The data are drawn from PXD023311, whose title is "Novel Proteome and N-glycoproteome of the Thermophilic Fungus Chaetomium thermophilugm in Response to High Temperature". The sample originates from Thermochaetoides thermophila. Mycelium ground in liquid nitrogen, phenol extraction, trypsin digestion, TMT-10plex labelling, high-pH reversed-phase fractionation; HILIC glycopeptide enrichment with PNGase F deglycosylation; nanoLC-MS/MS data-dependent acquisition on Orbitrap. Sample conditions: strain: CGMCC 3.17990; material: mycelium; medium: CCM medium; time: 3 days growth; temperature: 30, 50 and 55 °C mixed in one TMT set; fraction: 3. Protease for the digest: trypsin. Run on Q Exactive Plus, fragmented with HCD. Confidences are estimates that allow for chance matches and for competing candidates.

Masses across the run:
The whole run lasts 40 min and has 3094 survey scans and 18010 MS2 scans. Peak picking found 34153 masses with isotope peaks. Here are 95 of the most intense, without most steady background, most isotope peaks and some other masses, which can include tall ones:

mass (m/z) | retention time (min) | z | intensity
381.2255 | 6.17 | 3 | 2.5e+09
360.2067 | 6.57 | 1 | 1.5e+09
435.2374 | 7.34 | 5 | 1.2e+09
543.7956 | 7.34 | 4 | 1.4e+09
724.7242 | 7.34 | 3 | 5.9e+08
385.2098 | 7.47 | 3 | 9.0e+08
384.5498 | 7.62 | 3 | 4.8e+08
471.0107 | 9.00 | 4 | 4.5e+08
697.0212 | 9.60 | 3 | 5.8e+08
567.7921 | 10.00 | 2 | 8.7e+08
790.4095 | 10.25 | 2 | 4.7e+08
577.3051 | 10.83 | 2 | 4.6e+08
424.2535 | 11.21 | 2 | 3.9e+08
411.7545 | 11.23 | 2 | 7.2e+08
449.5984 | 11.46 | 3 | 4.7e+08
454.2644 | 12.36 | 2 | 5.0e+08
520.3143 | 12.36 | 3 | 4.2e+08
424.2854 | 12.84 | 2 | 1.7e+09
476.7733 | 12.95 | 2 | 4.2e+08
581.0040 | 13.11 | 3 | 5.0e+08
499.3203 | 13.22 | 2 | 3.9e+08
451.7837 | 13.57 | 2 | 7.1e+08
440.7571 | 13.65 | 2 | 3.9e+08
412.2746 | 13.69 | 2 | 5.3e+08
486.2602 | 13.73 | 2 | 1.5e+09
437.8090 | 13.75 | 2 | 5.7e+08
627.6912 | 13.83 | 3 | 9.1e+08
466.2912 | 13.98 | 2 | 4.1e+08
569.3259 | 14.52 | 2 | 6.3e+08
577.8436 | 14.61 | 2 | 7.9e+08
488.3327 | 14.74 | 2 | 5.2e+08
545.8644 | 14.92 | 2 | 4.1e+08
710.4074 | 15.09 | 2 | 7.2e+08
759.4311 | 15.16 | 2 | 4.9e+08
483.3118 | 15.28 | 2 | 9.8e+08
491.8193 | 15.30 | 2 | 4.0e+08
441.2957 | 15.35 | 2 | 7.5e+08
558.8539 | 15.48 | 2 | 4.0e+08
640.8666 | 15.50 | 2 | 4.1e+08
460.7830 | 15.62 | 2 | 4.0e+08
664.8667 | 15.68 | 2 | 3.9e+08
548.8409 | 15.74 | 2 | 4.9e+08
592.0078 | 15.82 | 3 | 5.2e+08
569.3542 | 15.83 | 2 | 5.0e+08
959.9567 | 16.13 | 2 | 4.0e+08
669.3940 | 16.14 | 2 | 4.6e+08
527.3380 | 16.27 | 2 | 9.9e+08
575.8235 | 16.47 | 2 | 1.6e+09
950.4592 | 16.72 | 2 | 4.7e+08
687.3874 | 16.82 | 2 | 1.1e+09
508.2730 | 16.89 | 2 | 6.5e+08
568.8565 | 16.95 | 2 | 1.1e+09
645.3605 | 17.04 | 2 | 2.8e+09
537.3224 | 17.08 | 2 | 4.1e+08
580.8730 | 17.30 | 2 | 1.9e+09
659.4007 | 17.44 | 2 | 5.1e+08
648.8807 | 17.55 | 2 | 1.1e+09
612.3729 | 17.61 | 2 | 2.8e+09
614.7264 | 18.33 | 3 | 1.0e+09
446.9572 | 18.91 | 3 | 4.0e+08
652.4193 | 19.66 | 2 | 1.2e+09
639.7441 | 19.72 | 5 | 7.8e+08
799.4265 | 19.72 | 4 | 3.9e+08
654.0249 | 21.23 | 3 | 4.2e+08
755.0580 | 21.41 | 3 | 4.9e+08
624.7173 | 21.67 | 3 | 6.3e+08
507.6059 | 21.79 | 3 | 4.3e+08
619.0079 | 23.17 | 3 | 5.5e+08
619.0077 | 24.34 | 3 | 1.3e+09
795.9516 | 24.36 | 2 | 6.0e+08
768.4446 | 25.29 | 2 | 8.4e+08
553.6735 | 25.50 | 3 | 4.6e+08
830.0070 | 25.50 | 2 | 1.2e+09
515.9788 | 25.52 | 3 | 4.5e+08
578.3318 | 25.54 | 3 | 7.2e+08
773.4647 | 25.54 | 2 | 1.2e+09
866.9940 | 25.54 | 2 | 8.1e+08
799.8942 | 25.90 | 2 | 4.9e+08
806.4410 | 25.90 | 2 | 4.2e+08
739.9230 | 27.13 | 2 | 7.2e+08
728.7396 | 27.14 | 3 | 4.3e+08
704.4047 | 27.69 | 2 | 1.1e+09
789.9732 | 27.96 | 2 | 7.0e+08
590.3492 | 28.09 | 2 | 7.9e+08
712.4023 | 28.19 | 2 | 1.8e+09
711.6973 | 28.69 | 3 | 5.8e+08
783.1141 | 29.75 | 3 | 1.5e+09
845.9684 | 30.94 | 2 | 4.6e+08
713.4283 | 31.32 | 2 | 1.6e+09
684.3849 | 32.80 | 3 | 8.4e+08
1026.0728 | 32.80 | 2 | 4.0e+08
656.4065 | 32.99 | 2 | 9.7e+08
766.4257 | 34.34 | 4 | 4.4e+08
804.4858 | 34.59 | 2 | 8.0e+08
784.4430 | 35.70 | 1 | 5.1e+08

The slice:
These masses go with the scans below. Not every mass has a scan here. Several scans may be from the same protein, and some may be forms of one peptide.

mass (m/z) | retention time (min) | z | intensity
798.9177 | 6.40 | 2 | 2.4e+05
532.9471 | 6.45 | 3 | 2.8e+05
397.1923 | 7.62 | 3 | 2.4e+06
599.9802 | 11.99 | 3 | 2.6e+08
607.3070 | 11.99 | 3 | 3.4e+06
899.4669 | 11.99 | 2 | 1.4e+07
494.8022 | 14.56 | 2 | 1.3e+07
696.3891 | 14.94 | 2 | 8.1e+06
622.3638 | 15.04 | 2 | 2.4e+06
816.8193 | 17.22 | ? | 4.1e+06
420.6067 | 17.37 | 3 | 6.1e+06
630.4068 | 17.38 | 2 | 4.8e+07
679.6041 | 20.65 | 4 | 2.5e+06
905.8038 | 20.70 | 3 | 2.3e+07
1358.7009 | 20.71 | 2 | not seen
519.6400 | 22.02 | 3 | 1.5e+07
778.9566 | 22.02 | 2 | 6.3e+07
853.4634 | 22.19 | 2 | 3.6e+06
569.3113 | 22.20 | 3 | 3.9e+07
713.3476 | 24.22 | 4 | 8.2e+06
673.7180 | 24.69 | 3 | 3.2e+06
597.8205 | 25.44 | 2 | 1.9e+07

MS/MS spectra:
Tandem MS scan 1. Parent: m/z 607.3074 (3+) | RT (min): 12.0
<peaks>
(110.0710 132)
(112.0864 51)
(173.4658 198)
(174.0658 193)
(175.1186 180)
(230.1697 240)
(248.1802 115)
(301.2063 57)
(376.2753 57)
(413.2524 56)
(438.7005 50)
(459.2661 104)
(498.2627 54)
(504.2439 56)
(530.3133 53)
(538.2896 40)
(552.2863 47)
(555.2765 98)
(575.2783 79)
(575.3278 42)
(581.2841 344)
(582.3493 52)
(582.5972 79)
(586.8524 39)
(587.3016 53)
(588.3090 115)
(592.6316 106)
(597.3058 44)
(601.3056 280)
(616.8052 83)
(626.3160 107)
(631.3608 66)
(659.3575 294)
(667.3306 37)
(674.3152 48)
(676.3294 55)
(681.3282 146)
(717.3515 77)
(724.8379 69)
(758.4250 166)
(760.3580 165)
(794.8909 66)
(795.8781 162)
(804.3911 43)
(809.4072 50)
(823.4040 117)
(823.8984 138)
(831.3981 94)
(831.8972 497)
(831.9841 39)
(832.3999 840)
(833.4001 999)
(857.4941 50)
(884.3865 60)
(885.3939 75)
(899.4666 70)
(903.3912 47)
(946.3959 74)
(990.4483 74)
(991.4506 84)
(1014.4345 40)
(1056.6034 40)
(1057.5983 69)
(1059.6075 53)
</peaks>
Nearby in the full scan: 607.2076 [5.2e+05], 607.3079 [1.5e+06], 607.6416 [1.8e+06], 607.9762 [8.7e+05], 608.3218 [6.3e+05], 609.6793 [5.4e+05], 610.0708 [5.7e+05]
Explained peaks: none
Leading candidate: no confident match

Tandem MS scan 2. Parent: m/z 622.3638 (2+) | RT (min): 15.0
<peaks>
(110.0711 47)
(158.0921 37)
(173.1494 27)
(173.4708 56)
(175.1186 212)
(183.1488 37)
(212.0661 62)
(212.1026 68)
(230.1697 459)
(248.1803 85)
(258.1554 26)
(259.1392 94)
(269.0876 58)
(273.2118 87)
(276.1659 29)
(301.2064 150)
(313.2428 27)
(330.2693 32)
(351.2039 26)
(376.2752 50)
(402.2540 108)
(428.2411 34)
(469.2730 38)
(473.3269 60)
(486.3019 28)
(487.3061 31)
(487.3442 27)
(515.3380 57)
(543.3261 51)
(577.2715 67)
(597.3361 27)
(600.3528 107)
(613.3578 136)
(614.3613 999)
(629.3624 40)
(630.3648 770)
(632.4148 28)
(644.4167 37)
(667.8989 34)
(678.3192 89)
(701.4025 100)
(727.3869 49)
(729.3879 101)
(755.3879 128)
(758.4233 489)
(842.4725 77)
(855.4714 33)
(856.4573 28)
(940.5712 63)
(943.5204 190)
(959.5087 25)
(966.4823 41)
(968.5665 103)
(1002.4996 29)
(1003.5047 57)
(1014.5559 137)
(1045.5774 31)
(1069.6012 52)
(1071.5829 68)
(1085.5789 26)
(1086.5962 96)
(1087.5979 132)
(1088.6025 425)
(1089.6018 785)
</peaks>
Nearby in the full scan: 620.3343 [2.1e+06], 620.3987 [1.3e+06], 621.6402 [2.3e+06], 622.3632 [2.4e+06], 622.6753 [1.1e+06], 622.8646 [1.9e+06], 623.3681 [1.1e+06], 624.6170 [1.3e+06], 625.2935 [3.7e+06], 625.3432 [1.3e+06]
Explained peaks: {"614.3613": "y6", "630.3648": "b4", "758.4233": "b6", "230.1697": "intact tag", "175.1186": "y1", "943.5204": "y9", "301.2064": "b1", "613.3578": "parent-H2O^2", "402.2540": "b2", "968.5665": "b8", "729.3879": "y7", "701.4025": "b5", "259.1392": "y2-NH3", "273.2118": "a1", "842.4725": "y8", "940.5712": "a8", "515.3380": "b3", "1069.6012": "b9", "543.3261": "y5", "469.2730": "y4-NH3", "158.0921": "y1-NH3", "855.4714": "b7", "276.1659": "y2", "486.3019": "y4", "597.3361": "y6-NH3", "487.3442": "a3", "258.1554": "y2-H2O"}
Leading candidate: (+229.16)-ATIDAGPITR [99%]
From: 5'-nucleotidase-like protein (CTHT_0072030, G0SFT2, Chaetomium thermophilum)

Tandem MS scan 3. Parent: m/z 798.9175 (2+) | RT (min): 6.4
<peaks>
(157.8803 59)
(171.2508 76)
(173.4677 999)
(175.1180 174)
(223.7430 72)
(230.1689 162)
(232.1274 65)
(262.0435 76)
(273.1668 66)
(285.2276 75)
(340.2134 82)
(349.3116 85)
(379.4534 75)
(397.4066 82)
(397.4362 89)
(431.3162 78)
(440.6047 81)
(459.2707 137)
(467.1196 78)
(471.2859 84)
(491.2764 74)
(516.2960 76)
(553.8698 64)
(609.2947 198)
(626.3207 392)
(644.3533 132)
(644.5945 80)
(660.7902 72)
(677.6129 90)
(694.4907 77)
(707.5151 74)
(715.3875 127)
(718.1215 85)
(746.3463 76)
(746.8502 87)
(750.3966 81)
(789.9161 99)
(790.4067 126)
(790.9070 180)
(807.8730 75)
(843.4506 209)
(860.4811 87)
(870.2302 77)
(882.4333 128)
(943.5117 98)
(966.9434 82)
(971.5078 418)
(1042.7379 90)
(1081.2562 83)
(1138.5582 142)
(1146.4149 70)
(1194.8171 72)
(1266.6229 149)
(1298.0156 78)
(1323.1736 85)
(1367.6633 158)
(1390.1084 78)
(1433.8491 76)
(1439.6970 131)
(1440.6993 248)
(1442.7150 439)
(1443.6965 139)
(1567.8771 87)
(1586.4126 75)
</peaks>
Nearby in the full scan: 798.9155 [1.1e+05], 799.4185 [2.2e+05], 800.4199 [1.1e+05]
Explained peaks: {"971.5078": "b7", "626.3207": "y5", "843.4506": "b6", "609.2947": "y5-NH3", "790.9070": "parent-NH3^2+i", "175.1180": "y1", "230.1689": "intact tag", "1266.6229": "y11", "1138.5582": "y10", "459.2707": "b2", "644.3533": "b4", "882.4333": "y7", "715.3875": "b5", "790.4067": "parent-NH3^2", "789.9161": "parent-H2O^2", "943.5117": "a7", "516.2960": "b3"}
Leading candidate: (+229.16)-TQGQAQQPPQER [99%]
From: General transcription and DNA repair factor IIH (CTHT_0002690, G0RZE6, Chaetomium thermophilum)

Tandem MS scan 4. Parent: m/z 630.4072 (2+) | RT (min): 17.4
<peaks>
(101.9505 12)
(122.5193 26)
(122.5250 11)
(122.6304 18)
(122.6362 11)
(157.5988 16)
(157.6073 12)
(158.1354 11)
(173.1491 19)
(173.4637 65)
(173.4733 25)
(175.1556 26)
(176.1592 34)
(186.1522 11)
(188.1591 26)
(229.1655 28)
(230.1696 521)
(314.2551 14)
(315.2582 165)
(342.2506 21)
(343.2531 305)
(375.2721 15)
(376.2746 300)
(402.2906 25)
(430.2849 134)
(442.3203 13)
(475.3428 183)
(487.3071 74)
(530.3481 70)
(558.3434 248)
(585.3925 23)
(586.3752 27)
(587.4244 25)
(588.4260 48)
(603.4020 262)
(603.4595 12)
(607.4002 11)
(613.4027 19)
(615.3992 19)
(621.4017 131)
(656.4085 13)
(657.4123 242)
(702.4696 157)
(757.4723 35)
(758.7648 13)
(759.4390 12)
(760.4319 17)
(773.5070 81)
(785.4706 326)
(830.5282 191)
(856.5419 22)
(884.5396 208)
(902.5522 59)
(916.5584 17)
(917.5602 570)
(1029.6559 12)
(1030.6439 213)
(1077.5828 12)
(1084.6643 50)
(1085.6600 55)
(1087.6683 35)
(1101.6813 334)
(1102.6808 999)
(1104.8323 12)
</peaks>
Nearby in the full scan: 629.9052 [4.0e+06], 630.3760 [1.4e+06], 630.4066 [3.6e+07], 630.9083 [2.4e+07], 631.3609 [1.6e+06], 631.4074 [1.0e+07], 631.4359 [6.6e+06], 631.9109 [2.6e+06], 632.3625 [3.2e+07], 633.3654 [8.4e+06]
Explained peaks: {"917.5602": "y7", "230.1696": "intact tag", "785.4706": "b6", "343.2531": "b1", "376.2746": "y1", "603.4020": "y3", "558.3434": "b4", "657.4123": "b5", "884.5396": "b7", "830.5282": "y6", "475.3428": "y2", "315.2582": "a1", "702.4696": "y4", "430.2849": "b2", "621.4017": "parent-H2O^2", "773.5070": "y5", "487.3071": "b3", "530.3481": "a4", "757.4723": "a6", "586.3752": "y3-NH3", "402.2906": "a2", "585.3925": "y3-H2O", "856.5419": "a7"}
Leading candidate: (+229.16)-LSGAVQVK(+229.16) [99%]
From: Peptidase M20 dimerisation domain-containing protein (CTHT_0031810, G0S4V5, Chaetomium thermophilum)

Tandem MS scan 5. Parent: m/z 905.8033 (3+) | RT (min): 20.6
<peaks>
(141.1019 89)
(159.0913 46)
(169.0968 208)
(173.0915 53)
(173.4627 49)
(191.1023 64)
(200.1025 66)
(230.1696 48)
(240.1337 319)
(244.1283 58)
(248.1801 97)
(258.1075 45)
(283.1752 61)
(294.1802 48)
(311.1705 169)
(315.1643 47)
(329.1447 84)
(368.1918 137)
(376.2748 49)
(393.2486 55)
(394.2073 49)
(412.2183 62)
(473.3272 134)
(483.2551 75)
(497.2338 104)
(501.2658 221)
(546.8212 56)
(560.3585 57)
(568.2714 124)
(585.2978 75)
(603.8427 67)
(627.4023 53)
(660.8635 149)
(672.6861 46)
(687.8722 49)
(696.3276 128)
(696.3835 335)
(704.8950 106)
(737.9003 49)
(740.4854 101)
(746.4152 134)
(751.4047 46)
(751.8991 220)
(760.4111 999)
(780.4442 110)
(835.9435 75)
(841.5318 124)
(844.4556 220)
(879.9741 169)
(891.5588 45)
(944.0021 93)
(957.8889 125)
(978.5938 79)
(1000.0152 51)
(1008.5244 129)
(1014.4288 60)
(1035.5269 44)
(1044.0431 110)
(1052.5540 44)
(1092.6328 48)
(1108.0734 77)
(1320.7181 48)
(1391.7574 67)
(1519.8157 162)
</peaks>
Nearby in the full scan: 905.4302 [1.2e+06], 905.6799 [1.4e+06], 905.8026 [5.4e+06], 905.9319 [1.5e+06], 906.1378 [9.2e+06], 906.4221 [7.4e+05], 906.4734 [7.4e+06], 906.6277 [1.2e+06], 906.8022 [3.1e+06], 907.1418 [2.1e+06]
Explained peaks: {"760.4111": "b12^2", "696.3835": "b11^2", "240.1337": "int(PAA)", "501.2658": "y6", "844.4556": "b14^2", "751.8991": "b12-NH3^2", "169.0968": "int(PA)", "879.9741": "b15^2", "311.1705": "int(PAAA)", "1519.8157": "b12", "660.8635": "b10^2", "368.1918": "int(AQPA)", "1008.5244": "b17^2", "841.5318": "b6", "568.2714": "int(PAAQEA)", "1044.0431": "b18^2", "497.2338": "int(PAAQE)", "740.4854": "b5", "944.0021": "b16^2", "141.1019": "int(PA-CO)", "329.1447": "int(AQE)", "978.5938": "b7", "1108.0734": "b19^2", "835.9435": "b14-NH3^2", "483.2551": "y6-H2O", "1391.7574": "b11", "603.8427": "b9^2", "200.1025": "int(AQ)", "191.1023": "y2", "412.2183": "int(PAAAT)", "244.1283": "y3-H2O", "546.8212": "b8^2", "173.0915": "y2-H2O", "627.4023": "b4", "1000.0152": "b17-NH3^2", "687.8722": "b11-NH3^2", "1092.6328": "b8", "230.1696": "intact tag", "1320.7181": "b10", "315.1643": "y4-H2O", "751.4047": "b12-H2O^2", "258.1075": "int(QE)", "1035.5269": "b18-NH3^2"}
Leading candidate: (+229.16)-VLNALTHNNNAQPAAQEAQPAAATA [99%]
From: RNA recognition motif-containing protein (CTHT_0044440, G0S940, Chaetomium thermophilum)

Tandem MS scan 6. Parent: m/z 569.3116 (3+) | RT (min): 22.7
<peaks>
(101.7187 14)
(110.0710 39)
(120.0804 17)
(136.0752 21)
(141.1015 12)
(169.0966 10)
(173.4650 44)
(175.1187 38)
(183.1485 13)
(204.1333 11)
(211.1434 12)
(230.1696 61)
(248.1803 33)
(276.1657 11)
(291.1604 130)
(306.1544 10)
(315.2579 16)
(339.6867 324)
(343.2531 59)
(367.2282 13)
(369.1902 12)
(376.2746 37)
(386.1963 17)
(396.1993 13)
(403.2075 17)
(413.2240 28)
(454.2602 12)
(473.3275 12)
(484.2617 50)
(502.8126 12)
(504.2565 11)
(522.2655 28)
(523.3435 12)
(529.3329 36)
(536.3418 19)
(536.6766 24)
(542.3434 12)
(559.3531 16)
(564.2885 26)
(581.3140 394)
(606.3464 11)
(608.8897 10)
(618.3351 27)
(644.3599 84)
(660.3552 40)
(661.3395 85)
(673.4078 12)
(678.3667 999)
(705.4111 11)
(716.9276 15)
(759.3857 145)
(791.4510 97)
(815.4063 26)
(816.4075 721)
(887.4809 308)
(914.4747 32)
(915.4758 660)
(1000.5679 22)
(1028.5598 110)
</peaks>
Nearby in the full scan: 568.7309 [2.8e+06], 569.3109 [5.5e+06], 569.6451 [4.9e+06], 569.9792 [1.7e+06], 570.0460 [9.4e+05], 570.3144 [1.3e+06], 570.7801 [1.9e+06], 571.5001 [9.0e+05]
Explained peaks: {"678.3667": "y6", "816.4075": "b5", "915.4758": "b6", "581.3140": "y5", "339.6867": "y6^2", "887.4809": "a6", "759.3857": "b4", "291.1604": "y5^2", "1028.5598": "b7", "791.4510": "y7", "661.3395": "y6-NH3", "644.3599": "b3", "230.1696": "intact tag", "343.2531": "b1", "484.2617": "y4", "660.3552": "y6-H2O", "110.0710": "Imm-H", "175.1187": "y1", "529.3329": "b2", "413.2240": "y3", "564.2885": "y5-NH3", "1000.5679": "a7", "403.2075": "int(PPAH)", "315.2579": "a1", "396.1993": "y3-NH3", "183.1485": "int(IP-CO)", "211.1434": "int(IP)", "141.1015": "int(PA-CO)", "504.2565": "int(PPAHT)", "276.1657": "y2", "169.0966": "int(PA)", "306.1544": "int(PAH)"}
Leading candidate: (+229.16)-LWDDGVIPPAHTR [99%]
From: methylcrotonoyl-CoA carboxylase (CTHT_0013320, G0S1E6, Chaetomium thermophilum)

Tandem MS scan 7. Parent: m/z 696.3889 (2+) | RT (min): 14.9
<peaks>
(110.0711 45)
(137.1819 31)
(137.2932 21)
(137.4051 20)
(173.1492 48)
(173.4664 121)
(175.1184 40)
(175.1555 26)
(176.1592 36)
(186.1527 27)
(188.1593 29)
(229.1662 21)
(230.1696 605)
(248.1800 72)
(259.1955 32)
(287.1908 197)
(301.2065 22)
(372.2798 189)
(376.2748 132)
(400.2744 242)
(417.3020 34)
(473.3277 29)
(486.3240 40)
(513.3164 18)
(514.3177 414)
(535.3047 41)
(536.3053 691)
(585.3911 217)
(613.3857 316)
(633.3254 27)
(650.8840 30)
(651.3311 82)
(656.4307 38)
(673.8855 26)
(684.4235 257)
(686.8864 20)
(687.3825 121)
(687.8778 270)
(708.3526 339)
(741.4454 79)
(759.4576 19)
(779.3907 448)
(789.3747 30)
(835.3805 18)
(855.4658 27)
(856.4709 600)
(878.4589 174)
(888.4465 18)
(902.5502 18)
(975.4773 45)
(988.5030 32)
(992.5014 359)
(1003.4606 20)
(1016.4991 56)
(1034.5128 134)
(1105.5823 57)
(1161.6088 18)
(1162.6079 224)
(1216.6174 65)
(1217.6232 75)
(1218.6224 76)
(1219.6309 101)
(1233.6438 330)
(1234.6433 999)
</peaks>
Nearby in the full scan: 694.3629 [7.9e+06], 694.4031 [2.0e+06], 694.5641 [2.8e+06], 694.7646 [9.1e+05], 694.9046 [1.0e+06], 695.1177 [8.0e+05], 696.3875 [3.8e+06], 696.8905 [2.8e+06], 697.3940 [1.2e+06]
Explained peaks: {"536.3053": "y2", "230.1696": "intact tag", "856.4709": "b7", "779.3907": "y5", "514.3177": "b3", "992.5014": "y7", "708.3526": "y4", "613.3857": "b4", "687.8778": "parent-NH3^2", "684.4235": "b5", "400.2744": "b2", "585.3911": "a4", "287.1908": "b1", "372.2798": "a2", "878.4589": "y6", "376.2748": "y1", "687.3825": "parent-H2O^2", "651.3311": "y3", "741.4454": "b6", "1105.5823": "y8", "1016.4991": "b8", "975.4773": "y7-NH3", "486.3240": "a3", "656.4307": "a5", "988.5030": "a8", "259.1955": "a1", "633.3254": "y3-H2O"}
Leading candidate: (+229.16)-GINVAGDC(+57.02)K(+229.16) [99%]
From: Hydrolase-like protein (CTHT_0016580, G0S2A8, Chaetomium thermophilum)

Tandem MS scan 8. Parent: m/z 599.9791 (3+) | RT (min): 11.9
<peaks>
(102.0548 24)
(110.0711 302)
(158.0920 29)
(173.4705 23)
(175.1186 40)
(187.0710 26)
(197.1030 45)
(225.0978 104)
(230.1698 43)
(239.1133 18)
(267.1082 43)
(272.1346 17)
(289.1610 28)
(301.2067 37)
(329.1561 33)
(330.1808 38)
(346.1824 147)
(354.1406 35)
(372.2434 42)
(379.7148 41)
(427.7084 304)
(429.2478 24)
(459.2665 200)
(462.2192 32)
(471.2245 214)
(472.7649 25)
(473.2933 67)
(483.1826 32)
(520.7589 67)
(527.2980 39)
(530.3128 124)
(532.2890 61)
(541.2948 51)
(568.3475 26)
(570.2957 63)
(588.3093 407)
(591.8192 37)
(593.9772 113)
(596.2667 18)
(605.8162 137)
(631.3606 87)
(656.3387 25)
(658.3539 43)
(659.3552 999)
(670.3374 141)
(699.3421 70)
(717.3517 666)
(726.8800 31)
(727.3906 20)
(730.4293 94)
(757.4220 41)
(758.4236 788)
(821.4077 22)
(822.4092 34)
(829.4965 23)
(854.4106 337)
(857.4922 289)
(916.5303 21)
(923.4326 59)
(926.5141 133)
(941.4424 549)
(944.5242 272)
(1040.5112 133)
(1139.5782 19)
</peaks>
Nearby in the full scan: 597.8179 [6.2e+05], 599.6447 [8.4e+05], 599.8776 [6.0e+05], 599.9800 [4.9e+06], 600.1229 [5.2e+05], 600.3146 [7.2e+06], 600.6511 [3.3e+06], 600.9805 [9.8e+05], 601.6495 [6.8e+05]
Explained peaks: {"659.3552": "b5", "758.4236": "b6", "717.3517": "y7", "941.4424": "y9", "588.3093": "y6", "854.4106": "y8", "427.7084": "y8^2", "110.0711": "Imm-H", "857.4922": "b7", "944.5242": "b8", "471.2245": "y9^2", "459.2665": "y5", "346.1824": "y4", "670.3374": "b11^2", "605.8162": "b10^2", "926.5141": "b8-H2O", "1040.5112": "y10", "530.3128": "b4", "593.9772": "parent-H2O^3", "225.0978": "int(SH)", "730.4293": "a6", "631.3606": "a5", "699.3421": "y7-H2O", "473.2933": "b3", "520.7589": "y10^2", "570.2957": "y11^2", "532.2890": "b9-H2O^2", "923.4326": "y9-H2O", "541.2948": "b9^2", "197.1030": "int(SH-CO)", "267.1082": "int(HE)", "230.1698": "intact tag", "372.2434": "b2", "175.1186": "y1", "301.2067": "b1", "354.1406": "int(SHE)", "329.1561": "y4-NH3", "483.1826": "int(SHEE)", "462.2192": "y9-H2O^2", "726.8800": "b12^2", "158.0920": "y1-NH3", "289.1610": "y3", "187.0710": "int(GE)", "102.0548": "Imm-E", "829.4965": "a7", "916.5303": "a8", "1139.5782": "y11", "239.1133": "int(HE-CO)", "272.1346": "y3-NH3"}
Leading candidate: (+229.16)-AATGEVVSHEELGGGR [99%]
From: methylcrotonoyl-CoA carboxylase (CTHT_0013320, G0S1E6, Chaetomium thermophilum)

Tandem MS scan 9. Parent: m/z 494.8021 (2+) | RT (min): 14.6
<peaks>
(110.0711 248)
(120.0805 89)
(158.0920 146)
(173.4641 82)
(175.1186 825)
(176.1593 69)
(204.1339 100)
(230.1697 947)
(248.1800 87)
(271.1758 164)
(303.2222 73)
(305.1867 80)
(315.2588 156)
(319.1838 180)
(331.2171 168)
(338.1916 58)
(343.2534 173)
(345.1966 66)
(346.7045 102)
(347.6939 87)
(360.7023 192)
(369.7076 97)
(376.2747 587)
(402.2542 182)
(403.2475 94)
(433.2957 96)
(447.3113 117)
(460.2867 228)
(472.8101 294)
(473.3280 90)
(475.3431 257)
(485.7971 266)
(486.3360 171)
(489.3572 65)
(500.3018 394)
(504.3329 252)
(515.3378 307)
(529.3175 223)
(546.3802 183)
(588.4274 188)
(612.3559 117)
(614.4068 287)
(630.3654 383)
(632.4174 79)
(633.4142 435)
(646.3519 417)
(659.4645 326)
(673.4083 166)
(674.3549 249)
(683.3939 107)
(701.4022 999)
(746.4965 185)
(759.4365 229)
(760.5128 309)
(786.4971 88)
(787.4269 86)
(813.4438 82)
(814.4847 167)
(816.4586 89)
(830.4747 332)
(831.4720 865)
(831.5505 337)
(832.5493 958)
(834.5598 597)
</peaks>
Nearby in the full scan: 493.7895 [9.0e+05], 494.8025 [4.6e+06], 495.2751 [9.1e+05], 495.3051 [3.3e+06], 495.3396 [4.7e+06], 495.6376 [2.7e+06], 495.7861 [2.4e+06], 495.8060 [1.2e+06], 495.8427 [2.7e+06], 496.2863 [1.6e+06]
Explained peaks: {"701.4022": "b5", "230.1697": "intact tag", "175.1186": "y1", "646.3519": "y6", "630.3654": "b4", "485.7971": "parent-H2O^2", "460.2867": "y4", "529.3175": "b3", "343.2534": "b1", "814.4847": "b6", "673.4083": "a5", "271.1758": "y2-NH3", "315.2588": "a1", "158.0920": "y1-NH3", "612.3559": "b4-H2O", "683.3939": "b5-H2O"}
Leading candidate: (+229.16)-LGETAIR [55%]
From: Hydrolase-like protein (CTHT_0016580, G0S2A8, Chaetomium thermophilum), if the peptide is right
Probably co-isolated: (+229.16)-GVNHTLSGLK(+229.16) (3+, m/z 495.30): y1 376.2747, y2 489.3572, b3 500.3018, y3 546.3802, y4 633.4142, y5 746.4965

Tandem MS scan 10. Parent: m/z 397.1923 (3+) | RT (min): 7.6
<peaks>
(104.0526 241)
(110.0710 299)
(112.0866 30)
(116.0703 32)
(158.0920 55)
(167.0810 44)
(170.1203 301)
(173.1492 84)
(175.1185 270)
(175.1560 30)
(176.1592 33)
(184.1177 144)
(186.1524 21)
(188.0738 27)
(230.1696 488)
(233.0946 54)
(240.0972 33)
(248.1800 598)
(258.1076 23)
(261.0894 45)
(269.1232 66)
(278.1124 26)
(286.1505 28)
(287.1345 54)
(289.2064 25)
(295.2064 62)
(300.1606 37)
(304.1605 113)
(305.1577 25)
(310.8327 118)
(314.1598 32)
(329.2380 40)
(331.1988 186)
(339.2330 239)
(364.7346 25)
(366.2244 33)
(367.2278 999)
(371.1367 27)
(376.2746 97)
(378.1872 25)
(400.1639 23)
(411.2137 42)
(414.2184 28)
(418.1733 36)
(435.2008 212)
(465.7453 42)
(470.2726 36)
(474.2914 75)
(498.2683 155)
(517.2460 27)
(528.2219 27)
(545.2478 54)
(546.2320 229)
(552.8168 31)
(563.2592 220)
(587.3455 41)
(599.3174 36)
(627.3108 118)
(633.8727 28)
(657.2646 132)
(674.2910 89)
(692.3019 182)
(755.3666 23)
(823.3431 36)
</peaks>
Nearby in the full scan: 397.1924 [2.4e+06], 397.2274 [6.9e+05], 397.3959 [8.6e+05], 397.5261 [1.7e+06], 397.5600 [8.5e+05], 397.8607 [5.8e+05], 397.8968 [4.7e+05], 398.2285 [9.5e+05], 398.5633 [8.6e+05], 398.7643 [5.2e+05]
Explained peaks: {"367.2278": "b1", "230.1696": "intact tag", "110.0710": "Imm-H", "175.1185": "y1", "104.0526": "Imm-M", "339.2330": "a1", "546.2320": "y4-NH3", "563.2592": "y4", "435.2008": "y3", "692.3019": "y5", "498.2683": "b2", "184.1177": "b1^2", "627.3108": "b3", "304.1605": "y2", "674.2910": "y5-H2O", "158.0920": "y1-NH3", "545.2478": "y4-H2O", "287.1345": "y2-NH3", "233.0946": "int(ME-CO)", "261.0894": "int(ME)", "823.3431": "y6", "418.1733": "y3-NH3", "599.3174": "a3", "470.2726": "a2", "240.0972": "int(EQ-H2O)", "314.1598": "b3^2", "112.0866": "Imm-R-NH3", "286.1505": "y2-H2O", "378.1872": "b4^2", "258.1076": "int(EQ)", "755.3666": "b4"}
Leading candidate: (+229.16)-HMEQMER [99%]
From: Mannan polymerase II complex ANP1 subunit-like protein (CTHT_0033960, G0S628, Chaetomium thermophilum)

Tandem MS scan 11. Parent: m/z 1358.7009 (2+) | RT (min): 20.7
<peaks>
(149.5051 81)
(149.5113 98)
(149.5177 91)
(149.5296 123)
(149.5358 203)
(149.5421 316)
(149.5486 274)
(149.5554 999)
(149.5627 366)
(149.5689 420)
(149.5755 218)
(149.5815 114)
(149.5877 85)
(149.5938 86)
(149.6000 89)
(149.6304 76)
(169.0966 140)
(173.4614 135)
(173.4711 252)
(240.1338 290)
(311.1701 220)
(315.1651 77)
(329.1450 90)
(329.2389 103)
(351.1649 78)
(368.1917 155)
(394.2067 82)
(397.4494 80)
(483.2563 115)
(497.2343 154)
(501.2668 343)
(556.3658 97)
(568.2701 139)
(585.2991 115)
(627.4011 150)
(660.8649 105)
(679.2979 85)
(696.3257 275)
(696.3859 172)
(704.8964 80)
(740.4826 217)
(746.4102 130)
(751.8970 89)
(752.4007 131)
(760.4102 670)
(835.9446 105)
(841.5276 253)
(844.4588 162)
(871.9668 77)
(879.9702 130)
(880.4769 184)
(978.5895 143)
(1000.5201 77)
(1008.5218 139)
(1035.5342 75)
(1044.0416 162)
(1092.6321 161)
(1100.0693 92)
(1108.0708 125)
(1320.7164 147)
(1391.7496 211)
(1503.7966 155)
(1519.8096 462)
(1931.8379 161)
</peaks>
Explained peaks: {"760.4102": "b12^2", "1519.8096": "b12", "501.2668": "y6", "240.1338": "int(PAA)", "841.5276": "b6", "311.1701": "int(PAAA)", "740.4826": "b5", "1391.7496": "b11", "880.4769": "b15^2+i", "1044.0416": "b18^2", "844.4588": "b14^2", "1092.6321": "b8", "368.1917": "int(AQPA)", "497.2343": "int(PAAQE)", "627.4011": "b4", "1320.7164": "b10", "978.5895": "b7", "568.2701": "int(PAAQEA)", "1008.5218": "b17^2", "752.4007": "b12-NH3^2+i", "879.9702": "b15^2", "1108.0708": "b19^2", "483.2563": "y6-H2O", "835.9446": "b14-NH3^2", "329.2389": "b1", "556.3658": "b3", "329.1450": "int(AQE)", "751.8970": "b12-NH3^2", "315.1651": "y4-H2O", "1035.5342": "b18-NH3^2"}
Leading candidate: (+229.16)-VLNALTHNNNAQPAAQEAQPAAATA picked at isotope +1 [99%]
From: RNA recognition motif-containing protein (CTHT_0044440, G0S940, Chaetomium thermophilum)

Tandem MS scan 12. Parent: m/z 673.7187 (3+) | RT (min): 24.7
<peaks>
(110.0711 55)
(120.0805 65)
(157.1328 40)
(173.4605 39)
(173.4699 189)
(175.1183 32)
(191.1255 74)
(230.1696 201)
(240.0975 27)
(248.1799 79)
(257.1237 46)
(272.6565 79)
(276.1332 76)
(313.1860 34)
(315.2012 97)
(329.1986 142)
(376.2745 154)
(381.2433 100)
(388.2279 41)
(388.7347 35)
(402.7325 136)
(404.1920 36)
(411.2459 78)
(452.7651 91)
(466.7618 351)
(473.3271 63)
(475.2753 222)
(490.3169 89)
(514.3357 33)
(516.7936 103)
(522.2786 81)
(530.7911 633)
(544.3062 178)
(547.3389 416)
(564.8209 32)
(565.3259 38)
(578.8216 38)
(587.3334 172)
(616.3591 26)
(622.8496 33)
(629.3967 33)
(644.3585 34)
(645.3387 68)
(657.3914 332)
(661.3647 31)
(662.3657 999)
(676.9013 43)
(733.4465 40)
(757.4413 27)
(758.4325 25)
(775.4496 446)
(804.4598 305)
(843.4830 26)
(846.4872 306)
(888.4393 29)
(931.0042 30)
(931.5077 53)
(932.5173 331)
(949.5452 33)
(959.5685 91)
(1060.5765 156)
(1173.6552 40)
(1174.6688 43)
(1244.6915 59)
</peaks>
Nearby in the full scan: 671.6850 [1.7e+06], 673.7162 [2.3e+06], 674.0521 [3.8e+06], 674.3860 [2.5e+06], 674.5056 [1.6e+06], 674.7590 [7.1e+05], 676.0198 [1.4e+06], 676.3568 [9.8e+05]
Explained peaks: none
Leading candidate: not identified

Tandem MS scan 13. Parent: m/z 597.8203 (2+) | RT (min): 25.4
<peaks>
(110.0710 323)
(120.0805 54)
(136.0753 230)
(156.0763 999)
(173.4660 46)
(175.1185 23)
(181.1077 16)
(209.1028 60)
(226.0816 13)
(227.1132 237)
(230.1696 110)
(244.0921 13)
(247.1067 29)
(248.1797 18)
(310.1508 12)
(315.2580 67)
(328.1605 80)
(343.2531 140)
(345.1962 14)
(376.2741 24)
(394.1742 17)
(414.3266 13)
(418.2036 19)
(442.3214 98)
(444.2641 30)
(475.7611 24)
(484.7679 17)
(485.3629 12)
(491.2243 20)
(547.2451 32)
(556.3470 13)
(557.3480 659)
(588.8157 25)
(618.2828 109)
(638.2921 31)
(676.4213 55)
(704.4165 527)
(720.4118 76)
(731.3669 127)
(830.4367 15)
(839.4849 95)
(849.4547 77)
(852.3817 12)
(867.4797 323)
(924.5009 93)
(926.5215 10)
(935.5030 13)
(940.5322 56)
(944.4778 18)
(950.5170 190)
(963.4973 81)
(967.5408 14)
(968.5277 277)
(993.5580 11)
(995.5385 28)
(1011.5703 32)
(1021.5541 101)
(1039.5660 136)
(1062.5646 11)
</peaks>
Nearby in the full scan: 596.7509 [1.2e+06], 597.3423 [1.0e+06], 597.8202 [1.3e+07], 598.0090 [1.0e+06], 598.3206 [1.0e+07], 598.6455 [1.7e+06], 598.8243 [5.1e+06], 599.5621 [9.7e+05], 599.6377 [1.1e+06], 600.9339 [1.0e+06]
Explained peaks: {"156.0763": "y1", "557.3480": "b3", "704.4165": "b4", "867.4797": "b5", "110.0710": "Imm-H", "968.5277": "b6", "227.1132": "y2", "136.0753": "Imm-Y", "950.5170": "b6-H2O", "343.2531": "b1", "1039.5660": "b7", "230.1696": "intact tag", "1021.5541": "b7-H2O", "442.3214": "b2", "839.4849": "a5", "328.1605": "y3", "315.2580": "a1", "209.1028": "y2-H2O", "940.5322": "a6", "676.4213": "a4", "120.0805": "Imm-F", "1011.5703": "a7", "638.2921": "y5", "588.8157": "parent-H2O^2", "491.2243": "y4", "414.3266": "a2", "852.3817": "y7", "310.1508": "y3-H2O"}
Leading candidate: (+229.16)-IVDFYTAH [99%]
From: RNA recognition motif-containing protein (CTHT_0044440, G0S940, Chaetomium thermophilum)

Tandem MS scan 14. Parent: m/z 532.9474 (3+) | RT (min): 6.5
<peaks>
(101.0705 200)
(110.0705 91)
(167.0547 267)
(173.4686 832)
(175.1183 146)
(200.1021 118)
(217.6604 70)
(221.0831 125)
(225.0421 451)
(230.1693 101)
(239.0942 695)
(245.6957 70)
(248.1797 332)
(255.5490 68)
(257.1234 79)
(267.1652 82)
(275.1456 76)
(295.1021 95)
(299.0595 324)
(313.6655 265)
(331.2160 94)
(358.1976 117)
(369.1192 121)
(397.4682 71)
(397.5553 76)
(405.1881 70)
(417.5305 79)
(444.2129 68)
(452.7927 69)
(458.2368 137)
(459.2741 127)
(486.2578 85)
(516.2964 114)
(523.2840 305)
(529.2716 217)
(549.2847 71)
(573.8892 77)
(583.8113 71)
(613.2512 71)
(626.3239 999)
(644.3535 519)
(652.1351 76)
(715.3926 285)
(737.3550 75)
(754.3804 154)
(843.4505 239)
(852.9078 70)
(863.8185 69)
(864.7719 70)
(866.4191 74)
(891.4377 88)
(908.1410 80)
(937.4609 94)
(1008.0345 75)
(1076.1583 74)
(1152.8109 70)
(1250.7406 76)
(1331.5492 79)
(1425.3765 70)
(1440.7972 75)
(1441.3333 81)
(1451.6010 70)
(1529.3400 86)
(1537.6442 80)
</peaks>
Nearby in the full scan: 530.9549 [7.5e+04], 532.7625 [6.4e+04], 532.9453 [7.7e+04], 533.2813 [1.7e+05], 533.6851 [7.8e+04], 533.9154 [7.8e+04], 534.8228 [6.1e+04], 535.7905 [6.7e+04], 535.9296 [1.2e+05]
Same neutral mass as scan 3, in a different charge state and at about the same time. Shared peaks include that scan's b2, b3, b4, b5, b6, y1 and y5.
Explained peaks: {"626.3239": "y5", "644.3535": "b4", "715.3926": "b5", "313.6655": "y5^2", "843.4505": "b6", "529.2716": "y4", "101.0705": "Imm-Q", "754.3804": "y6", "175.1183": "y1", "459.2741": "b2", "516.2964": "b3", "230.1693": "intact tag", "331.2160": "b1", "257.1234": "int(GQA)", "737.3550": "y6-NH3"}
Leading candidate: (+229.16)-TQGQAQQPPQER [99%]
From: General transcription and DNA repair factor IIH (CTHT_0002690, G0RZE6, Chaetomium thermophilum)

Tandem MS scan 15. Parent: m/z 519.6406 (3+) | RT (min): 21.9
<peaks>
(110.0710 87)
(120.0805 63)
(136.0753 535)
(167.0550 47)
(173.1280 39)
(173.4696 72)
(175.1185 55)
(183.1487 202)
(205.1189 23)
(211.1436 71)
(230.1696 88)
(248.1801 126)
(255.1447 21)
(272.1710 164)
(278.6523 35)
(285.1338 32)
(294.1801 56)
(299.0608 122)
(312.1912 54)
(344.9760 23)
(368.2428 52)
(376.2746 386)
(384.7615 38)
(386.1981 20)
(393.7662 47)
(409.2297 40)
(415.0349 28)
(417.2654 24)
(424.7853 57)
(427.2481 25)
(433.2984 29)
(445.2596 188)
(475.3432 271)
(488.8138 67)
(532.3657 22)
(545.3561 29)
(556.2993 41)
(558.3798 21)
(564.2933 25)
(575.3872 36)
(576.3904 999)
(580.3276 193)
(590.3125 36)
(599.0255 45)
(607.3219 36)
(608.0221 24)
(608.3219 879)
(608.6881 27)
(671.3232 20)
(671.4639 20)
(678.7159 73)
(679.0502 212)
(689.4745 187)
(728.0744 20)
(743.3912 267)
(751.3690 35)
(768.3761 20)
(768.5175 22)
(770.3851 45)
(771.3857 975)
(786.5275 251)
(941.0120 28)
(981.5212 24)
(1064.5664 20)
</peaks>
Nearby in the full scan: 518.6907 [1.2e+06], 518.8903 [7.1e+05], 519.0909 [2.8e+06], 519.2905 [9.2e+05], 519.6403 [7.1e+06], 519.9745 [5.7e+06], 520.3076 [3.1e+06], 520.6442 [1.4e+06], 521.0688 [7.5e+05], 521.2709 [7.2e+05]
Explained peaks: {"576.3904": "y3", "771.3857": "b5", "608.3219": "b4", "136.0753": "Imm-Y", "376.2746": "y1", "475.3432": "y2", "743.3912": "a5", "786.5275": "y5", "183.1487": "int(PI-CO)", "580.3276": "a4", "445.2596": "b3", "689.4745": "y4", "230.1696": "intact tag", "211.1436": "int(PI)", "294.1801": "int(PIT-H2O)", "312.1912": "int(PIT)", "393.7662": "y5^2", "384.7615": "y5-H2O^2", "590.3125": "b4-H2O", "427.2481": "b3-H2O", "417.2654": "a3", "981.5212": "b7", "768.5175": "y5-H2O", "558.3798": "y3-H2O", "671.4639": "y4-H2O", "1064.5664": "b8-H2O"}
Leading candidate: (+229.16)-GGTYYPITVK(+229.16) [99%]
From: methylcrotonoyl-CoA carboxylase (CTHT_0013320, G0S1E6, Chaetomium thermophilum)

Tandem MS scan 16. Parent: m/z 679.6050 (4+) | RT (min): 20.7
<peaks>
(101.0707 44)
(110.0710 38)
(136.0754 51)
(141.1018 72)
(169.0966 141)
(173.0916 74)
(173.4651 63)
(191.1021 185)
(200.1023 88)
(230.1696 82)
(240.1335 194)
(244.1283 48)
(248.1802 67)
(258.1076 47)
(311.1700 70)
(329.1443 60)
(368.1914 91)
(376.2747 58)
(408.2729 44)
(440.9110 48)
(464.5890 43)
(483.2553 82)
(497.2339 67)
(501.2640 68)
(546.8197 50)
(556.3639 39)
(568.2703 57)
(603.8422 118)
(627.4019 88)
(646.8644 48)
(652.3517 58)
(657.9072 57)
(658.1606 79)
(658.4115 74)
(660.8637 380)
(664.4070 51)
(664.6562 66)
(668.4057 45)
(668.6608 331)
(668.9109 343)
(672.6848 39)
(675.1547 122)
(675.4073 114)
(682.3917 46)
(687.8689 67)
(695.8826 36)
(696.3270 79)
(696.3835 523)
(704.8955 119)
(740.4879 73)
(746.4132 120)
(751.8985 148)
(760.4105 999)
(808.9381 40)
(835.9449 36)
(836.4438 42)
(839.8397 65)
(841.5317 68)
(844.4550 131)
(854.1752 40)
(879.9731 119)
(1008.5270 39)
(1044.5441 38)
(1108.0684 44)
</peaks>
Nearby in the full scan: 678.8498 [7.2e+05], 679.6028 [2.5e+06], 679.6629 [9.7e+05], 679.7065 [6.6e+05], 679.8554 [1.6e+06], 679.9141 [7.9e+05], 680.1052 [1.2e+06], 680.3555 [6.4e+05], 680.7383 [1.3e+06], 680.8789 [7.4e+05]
Same neutral mass as scan 5, in a different charge state and at about the same time. The peaks in common include scan 5's b11^2, b12^2, b14^2, b15^2, b17^2, b19^2, y2 and y6.
Explained peaks: {"760.4105": "b12^2", "696.3835": "b11^2", "660.8637": "b10^2", "240.1335": "int(PAA)", "191.1021": "y2", "751.8985": "b12-NH3^2", "169.0966": "int(PA)", "844.4550": "b14^2", "879.9731": "b15^2", "603.8422": "b9^2", "368.1914": "int(AQPA)", "627.4019": "b4", "200.1023": "int(AQ)", "230.1696": "intact tag", "483.2553": "y6-H2O", "173.0916": "y2-H2O", "740.4879": "b5", "141.1018": "int(PA-CO)", "311.1700": "int(PAAA)", "501.2640": "y6", "841.5317": "b6", "687.8689": "b11-NH3^2", "497.2339": "int(PAAQE)", "329.1443": "int(AQE)", "652.3517": "b10-NH3^2", "568.2703": "int(PAAQEA)", "546.8197": "b8^2", "244.1283": "y3-H2O", "258.1076": "int(QE)", "1108.0684": "b19^2", "101.0707": "Imm-Q", "836.4438": "b14-NH3^2+i", "808.9381": "b13^2", "1008.5270": "b17^2", "556.3639": "b3", "110.0710": "Imm-H", "835.9449": "b14-NH3^2"}
Leading candidate: (+229.16)-VLNALTHNNNAQPAAQEAQPAAATA [99%]
From: RNA recognition motif-containing protein (CTHT_0044440, G0S940, Chaetomium thermophilum)

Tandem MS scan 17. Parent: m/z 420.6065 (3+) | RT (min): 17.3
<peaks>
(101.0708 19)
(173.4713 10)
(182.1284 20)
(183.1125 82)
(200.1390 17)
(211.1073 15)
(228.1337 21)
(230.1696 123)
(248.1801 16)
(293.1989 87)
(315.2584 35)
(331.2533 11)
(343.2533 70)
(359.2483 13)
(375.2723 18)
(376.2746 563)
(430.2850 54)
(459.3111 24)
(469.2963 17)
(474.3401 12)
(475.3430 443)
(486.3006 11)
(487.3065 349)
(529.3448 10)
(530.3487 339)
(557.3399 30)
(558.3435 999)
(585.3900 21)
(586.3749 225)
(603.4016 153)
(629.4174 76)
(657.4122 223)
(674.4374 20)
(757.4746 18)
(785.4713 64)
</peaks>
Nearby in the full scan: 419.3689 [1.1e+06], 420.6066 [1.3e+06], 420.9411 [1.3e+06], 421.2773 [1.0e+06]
The same neutral mass as scan 4, at another charge and at about the same time. Shared peaks include that scan's b2, b3, b4, b5, b6, y1, y2 and y3.
Explained peaks: {"558.3435": "b4", "376.2746": "y1", "475.3430": "y2", "487.3065": "b3", "530.3487": "a4", "586.3749": "y3-NH3", "657.4122": "b5", "603.4016": "y3", "230.1696": "intact tag", "629.4174": "a5", "343.2533": "b1", "785.4713": "b6", "430.2850": "b2", "315.2584": "a1", "459.3111": "a3", "585.3900": "y3-H2O", "228.1337": "int(VQ)", "101.0708": "Imm-Q", "757.4746": "a6", "200.1390": "int(VQ-CO)", "469.2963": "b3-H2O", "359.2483": "y1-NH3"}
Leading candidate: (+229.16)-LSGAVQVK(+229.16) [99%]
From: Peptidase M20 dimerisation domain-containing protein (CTHT_0031810, G0S4V5, Chaetomium thermophilum)

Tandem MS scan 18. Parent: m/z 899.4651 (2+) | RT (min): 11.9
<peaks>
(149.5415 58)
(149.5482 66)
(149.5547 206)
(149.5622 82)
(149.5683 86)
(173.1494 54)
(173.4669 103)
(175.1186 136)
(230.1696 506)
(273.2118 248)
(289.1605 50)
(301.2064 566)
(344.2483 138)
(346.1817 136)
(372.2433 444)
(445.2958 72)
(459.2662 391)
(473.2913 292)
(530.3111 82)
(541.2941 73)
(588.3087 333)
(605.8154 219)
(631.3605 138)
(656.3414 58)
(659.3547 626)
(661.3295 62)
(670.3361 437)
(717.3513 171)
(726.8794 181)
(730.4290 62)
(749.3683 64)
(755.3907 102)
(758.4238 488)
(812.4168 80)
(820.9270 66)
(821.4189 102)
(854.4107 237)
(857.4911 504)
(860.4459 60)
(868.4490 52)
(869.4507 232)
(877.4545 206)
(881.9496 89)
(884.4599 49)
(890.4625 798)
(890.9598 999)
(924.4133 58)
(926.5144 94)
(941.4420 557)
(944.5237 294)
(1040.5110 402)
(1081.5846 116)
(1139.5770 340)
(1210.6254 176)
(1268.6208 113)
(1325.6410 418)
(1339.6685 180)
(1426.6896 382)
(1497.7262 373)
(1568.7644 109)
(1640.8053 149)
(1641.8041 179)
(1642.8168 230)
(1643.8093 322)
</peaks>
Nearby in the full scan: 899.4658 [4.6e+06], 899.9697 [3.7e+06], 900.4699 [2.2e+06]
The same neutral mass as scan 8, at another charge and at about the same time. Recurring here: scan 8's y4, y5, y6, y7, y8, y9, y10 and y11.
Explained peaks: {"890.9598": "parent-NH3^2", "890.4625": "parent-H2O^2", "659.3547": "b5", "301.2064": "b1", "941.4420": "y9", "230.1696": "intact tag", "857.4911": "b7", "758.4238": "b6", "372.2433": "b2", "670.3361": "b11^2", "1325.6410": "y13", "1040.5110": "y10", "459.2662": "y5", "1426.6896": "y14", "1497.7262": "y15", "1139.5770": "y11", "588.3087": "y6", "944.5237": "b8", "473.2913": "b3", "273.2118": "a1", "854.4107": "y8", "605.8154": "b10^2", "726.8794": "b12^2", "1339.6685": "b11", "1210.6254": "b10", "717.3513": "y7", "344.2483": "a2", "631.3605": "a5", "346.1817": "y4", "175.1186": "y1", "1081.5846": "b9", "1268.6208": "y12", "755.3907": "b13^2", "926.5144": "b8-H2O", "530.3111": "b4", "812.4168": "b15^2", "541.2941": "b9^2", "445.2958": "a3", "749.3683": "y15^2", "730.4290": "a6", "661.3295": "b11-H2O^2", "924.4133": "y9-NH3", "289.1605": "y3"}
Leading candidate: (+229.16)-AATGEVVSHEELGGGR [99%]
From: methylcrotonoyl-CoA carboxylase (CTHT_0013320, G0S1E6, Chaetomium thermophilum)

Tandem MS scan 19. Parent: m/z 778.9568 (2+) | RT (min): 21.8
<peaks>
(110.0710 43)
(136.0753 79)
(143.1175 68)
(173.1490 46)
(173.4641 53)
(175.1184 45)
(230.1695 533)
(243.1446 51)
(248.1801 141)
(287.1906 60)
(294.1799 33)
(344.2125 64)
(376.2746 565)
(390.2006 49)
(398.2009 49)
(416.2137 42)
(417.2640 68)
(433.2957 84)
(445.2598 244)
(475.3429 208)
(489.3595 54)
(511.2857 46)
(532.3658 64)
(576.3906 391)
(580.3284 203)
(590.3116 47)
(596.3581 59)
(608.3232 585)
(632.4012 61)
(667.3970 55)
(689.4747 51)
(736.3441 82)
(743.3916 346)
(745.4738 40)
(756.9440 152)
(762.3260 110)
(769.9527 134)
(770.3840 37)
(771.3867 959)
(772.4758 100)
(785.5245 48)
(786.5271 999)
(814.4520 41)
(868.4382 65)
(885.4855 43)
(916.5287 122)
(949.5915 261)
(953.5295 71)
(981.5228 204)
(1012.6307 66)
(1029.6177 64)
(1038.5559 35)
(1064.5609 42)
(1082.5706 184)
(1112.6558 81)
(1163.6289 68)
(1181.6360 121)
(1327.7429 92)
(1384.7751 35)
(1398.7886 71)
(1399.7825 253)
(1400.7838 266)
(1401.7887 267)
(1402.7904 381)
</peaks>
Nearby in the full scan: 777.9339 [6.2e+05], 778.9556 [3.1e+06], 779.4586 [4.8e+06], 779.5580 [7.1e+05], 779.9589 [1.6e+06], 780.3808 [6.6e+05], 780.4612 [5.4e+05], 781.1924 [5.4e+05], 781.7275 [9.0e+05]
Same neutral mass as scan 15, in a different charge state and at about the same time. Shared peaks include scan 15's b4, b5, b7, y1, y2, y3, y4 and y5.
Explained peaks: {"786.5271": "y5", "771.3867": "b5", "608.3232": "b4", "376.2746": "y1", "230.1695": "intact tag", "576.3906": "y3", "743.3916": "a5", "949.5915": "y6", "445.2598": "b3", "475.3429": "y2", "981.5228": "b7", "580.3284": "a4", "1082.5706": "b8", "769.9527": "parent-H2O^2", "1181.6360": "b9", "1112.6558": "y7", "136.0753": "Imm-Y", "953.5295": "a7", "417.2640": "a3", "1163.6289": "b9-H2O", "868.4382": "b6", "344.2125": "b2", "287.1906": "b1", "689.4747": "y4", "590.3116": "b4-H2O", "1064.5609": "b8-H2O"}
Leading candidate: (+229.16)-GGTYYPITVK(+229.16) [99%]
From: methylcrotonoyl-CoA carboxylase (CTHT_0013320, G0S1E6, Chaetomium thermophilum)

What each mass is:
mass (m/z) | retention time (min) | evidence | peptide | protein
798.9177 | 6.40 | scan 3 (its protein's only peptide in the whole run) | (+229.16)-TQGQAQQPPQER | General transcription and DNA repair factor IIH (G0RZE6) (rests on one peptide)
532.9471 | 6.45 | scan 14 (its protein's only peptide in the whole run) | (+229.16)-TQGQAQQPPQER | General transcription and DNA repair factor IIH (G0RZE6) (rests on one peptide)
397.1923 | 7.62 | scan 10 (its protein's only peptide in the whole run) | (+229.16)-HMEQMER | Mannan polymerase II complex ANP1 subunit-like protein (G0S628) (rests on one peptide)
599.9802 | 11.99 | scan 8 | (+229.16)-AATGEVVSHEELGGGR | methylcrotonoyl-CoA carboxylase (G0S1E6)
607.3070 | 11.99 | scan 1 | unknown | -
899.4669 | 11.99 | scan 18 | (+229.16)-AATGEVVSHEELGGGR | methylcrotonoyl-CoA carboxylase (G0S1E6)
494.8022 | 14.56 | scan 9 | (+229.16)-LGETAIR (uncertain) | Hydrolase-like protein (G0S2A8), if the peptide is right
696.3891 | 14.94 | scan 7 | (+229.16)-GINVAGDC(+57.02)K(+229.16) | Hydrolase-like protein (G0S2A8)
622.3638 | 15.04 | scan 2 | (+229.16)-ATIDAGPITR | 5'-nucleotidase-like protein (G0SFT2)
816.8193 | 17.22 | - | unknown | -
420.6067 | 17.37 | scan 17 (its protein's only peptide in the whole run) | (+229.16)-LSGAVQVK(+229.16) | Peptidase M20 dimerisation domain-containing protein (G0S4V5) (rests on one peptide)
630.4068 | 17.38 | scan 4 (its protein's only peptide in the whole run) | (+229.16)-LSGAVQVK(+229.16) | Peptidase M20 dimerisation domain-containing protein (G0S4V5) (rests on one peptide)
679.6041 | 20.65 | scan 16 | (+229.16)-VLNALTHNNNAQPAAQEAQPAAATA | RNA recognition motif-containing protein (G0S940)
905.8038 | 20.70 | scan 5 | (+229.16)-VLNALTHNNNAQPAAQEAQPAAATA | RNA recognition motif-containing protein (G0S940)
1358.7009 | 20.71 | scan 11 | (+229.16)-VLNALTHNNNAQPAAQEAQPAAATA picked at isotope +1 | RNA recognition motif-containing protein (G0S940)
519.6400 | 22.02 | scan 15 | (+229.16)-GGTYYPITVK(+229.16) | methylcrotonoyl-CoA carboxylase (G0S1E6)
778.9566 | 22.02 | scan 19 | (+229.16)-GGTYYPITVK(+229.16) | methylcrotonoyl-CoA carboxylase (G0S1E6)
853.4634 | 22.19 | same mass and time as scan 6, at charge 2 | (+229.16)-LWDDGVIPPAHTR | methylcrotonoyl-CoA carboxylase (G0S1E6)
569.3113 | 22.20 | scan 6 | (+229.16)-LWDDGVIPPAHTR | methylcrotonoyl-CoA carboxylase (G0S1E6)
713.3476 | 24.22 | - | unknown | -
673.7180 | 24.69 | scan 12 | unknown | -
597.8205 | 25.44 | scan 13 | (+229.16)-IVDFYTAH | RNA recognition motif-containing protein (G0S940)

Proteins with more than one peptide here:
- Scans 5, 11, 13 and 16: 2 peptides of RNA recognition motif-containing protein (CTHT_0044440, G0S940, Chaetomium thermophilum). These scans cover residues 194-201 and 242-266 of its 266 residues.
- Scans 6, 8, 15, 18 and 19: 3 peptides of methylcrotonoyl-CoA carboxylase (CTHT_0013320, G0S1E6, Chaetomium thermophilum). These scans cover residues 201-210, 308-323 and 572-584 of its 613 residues.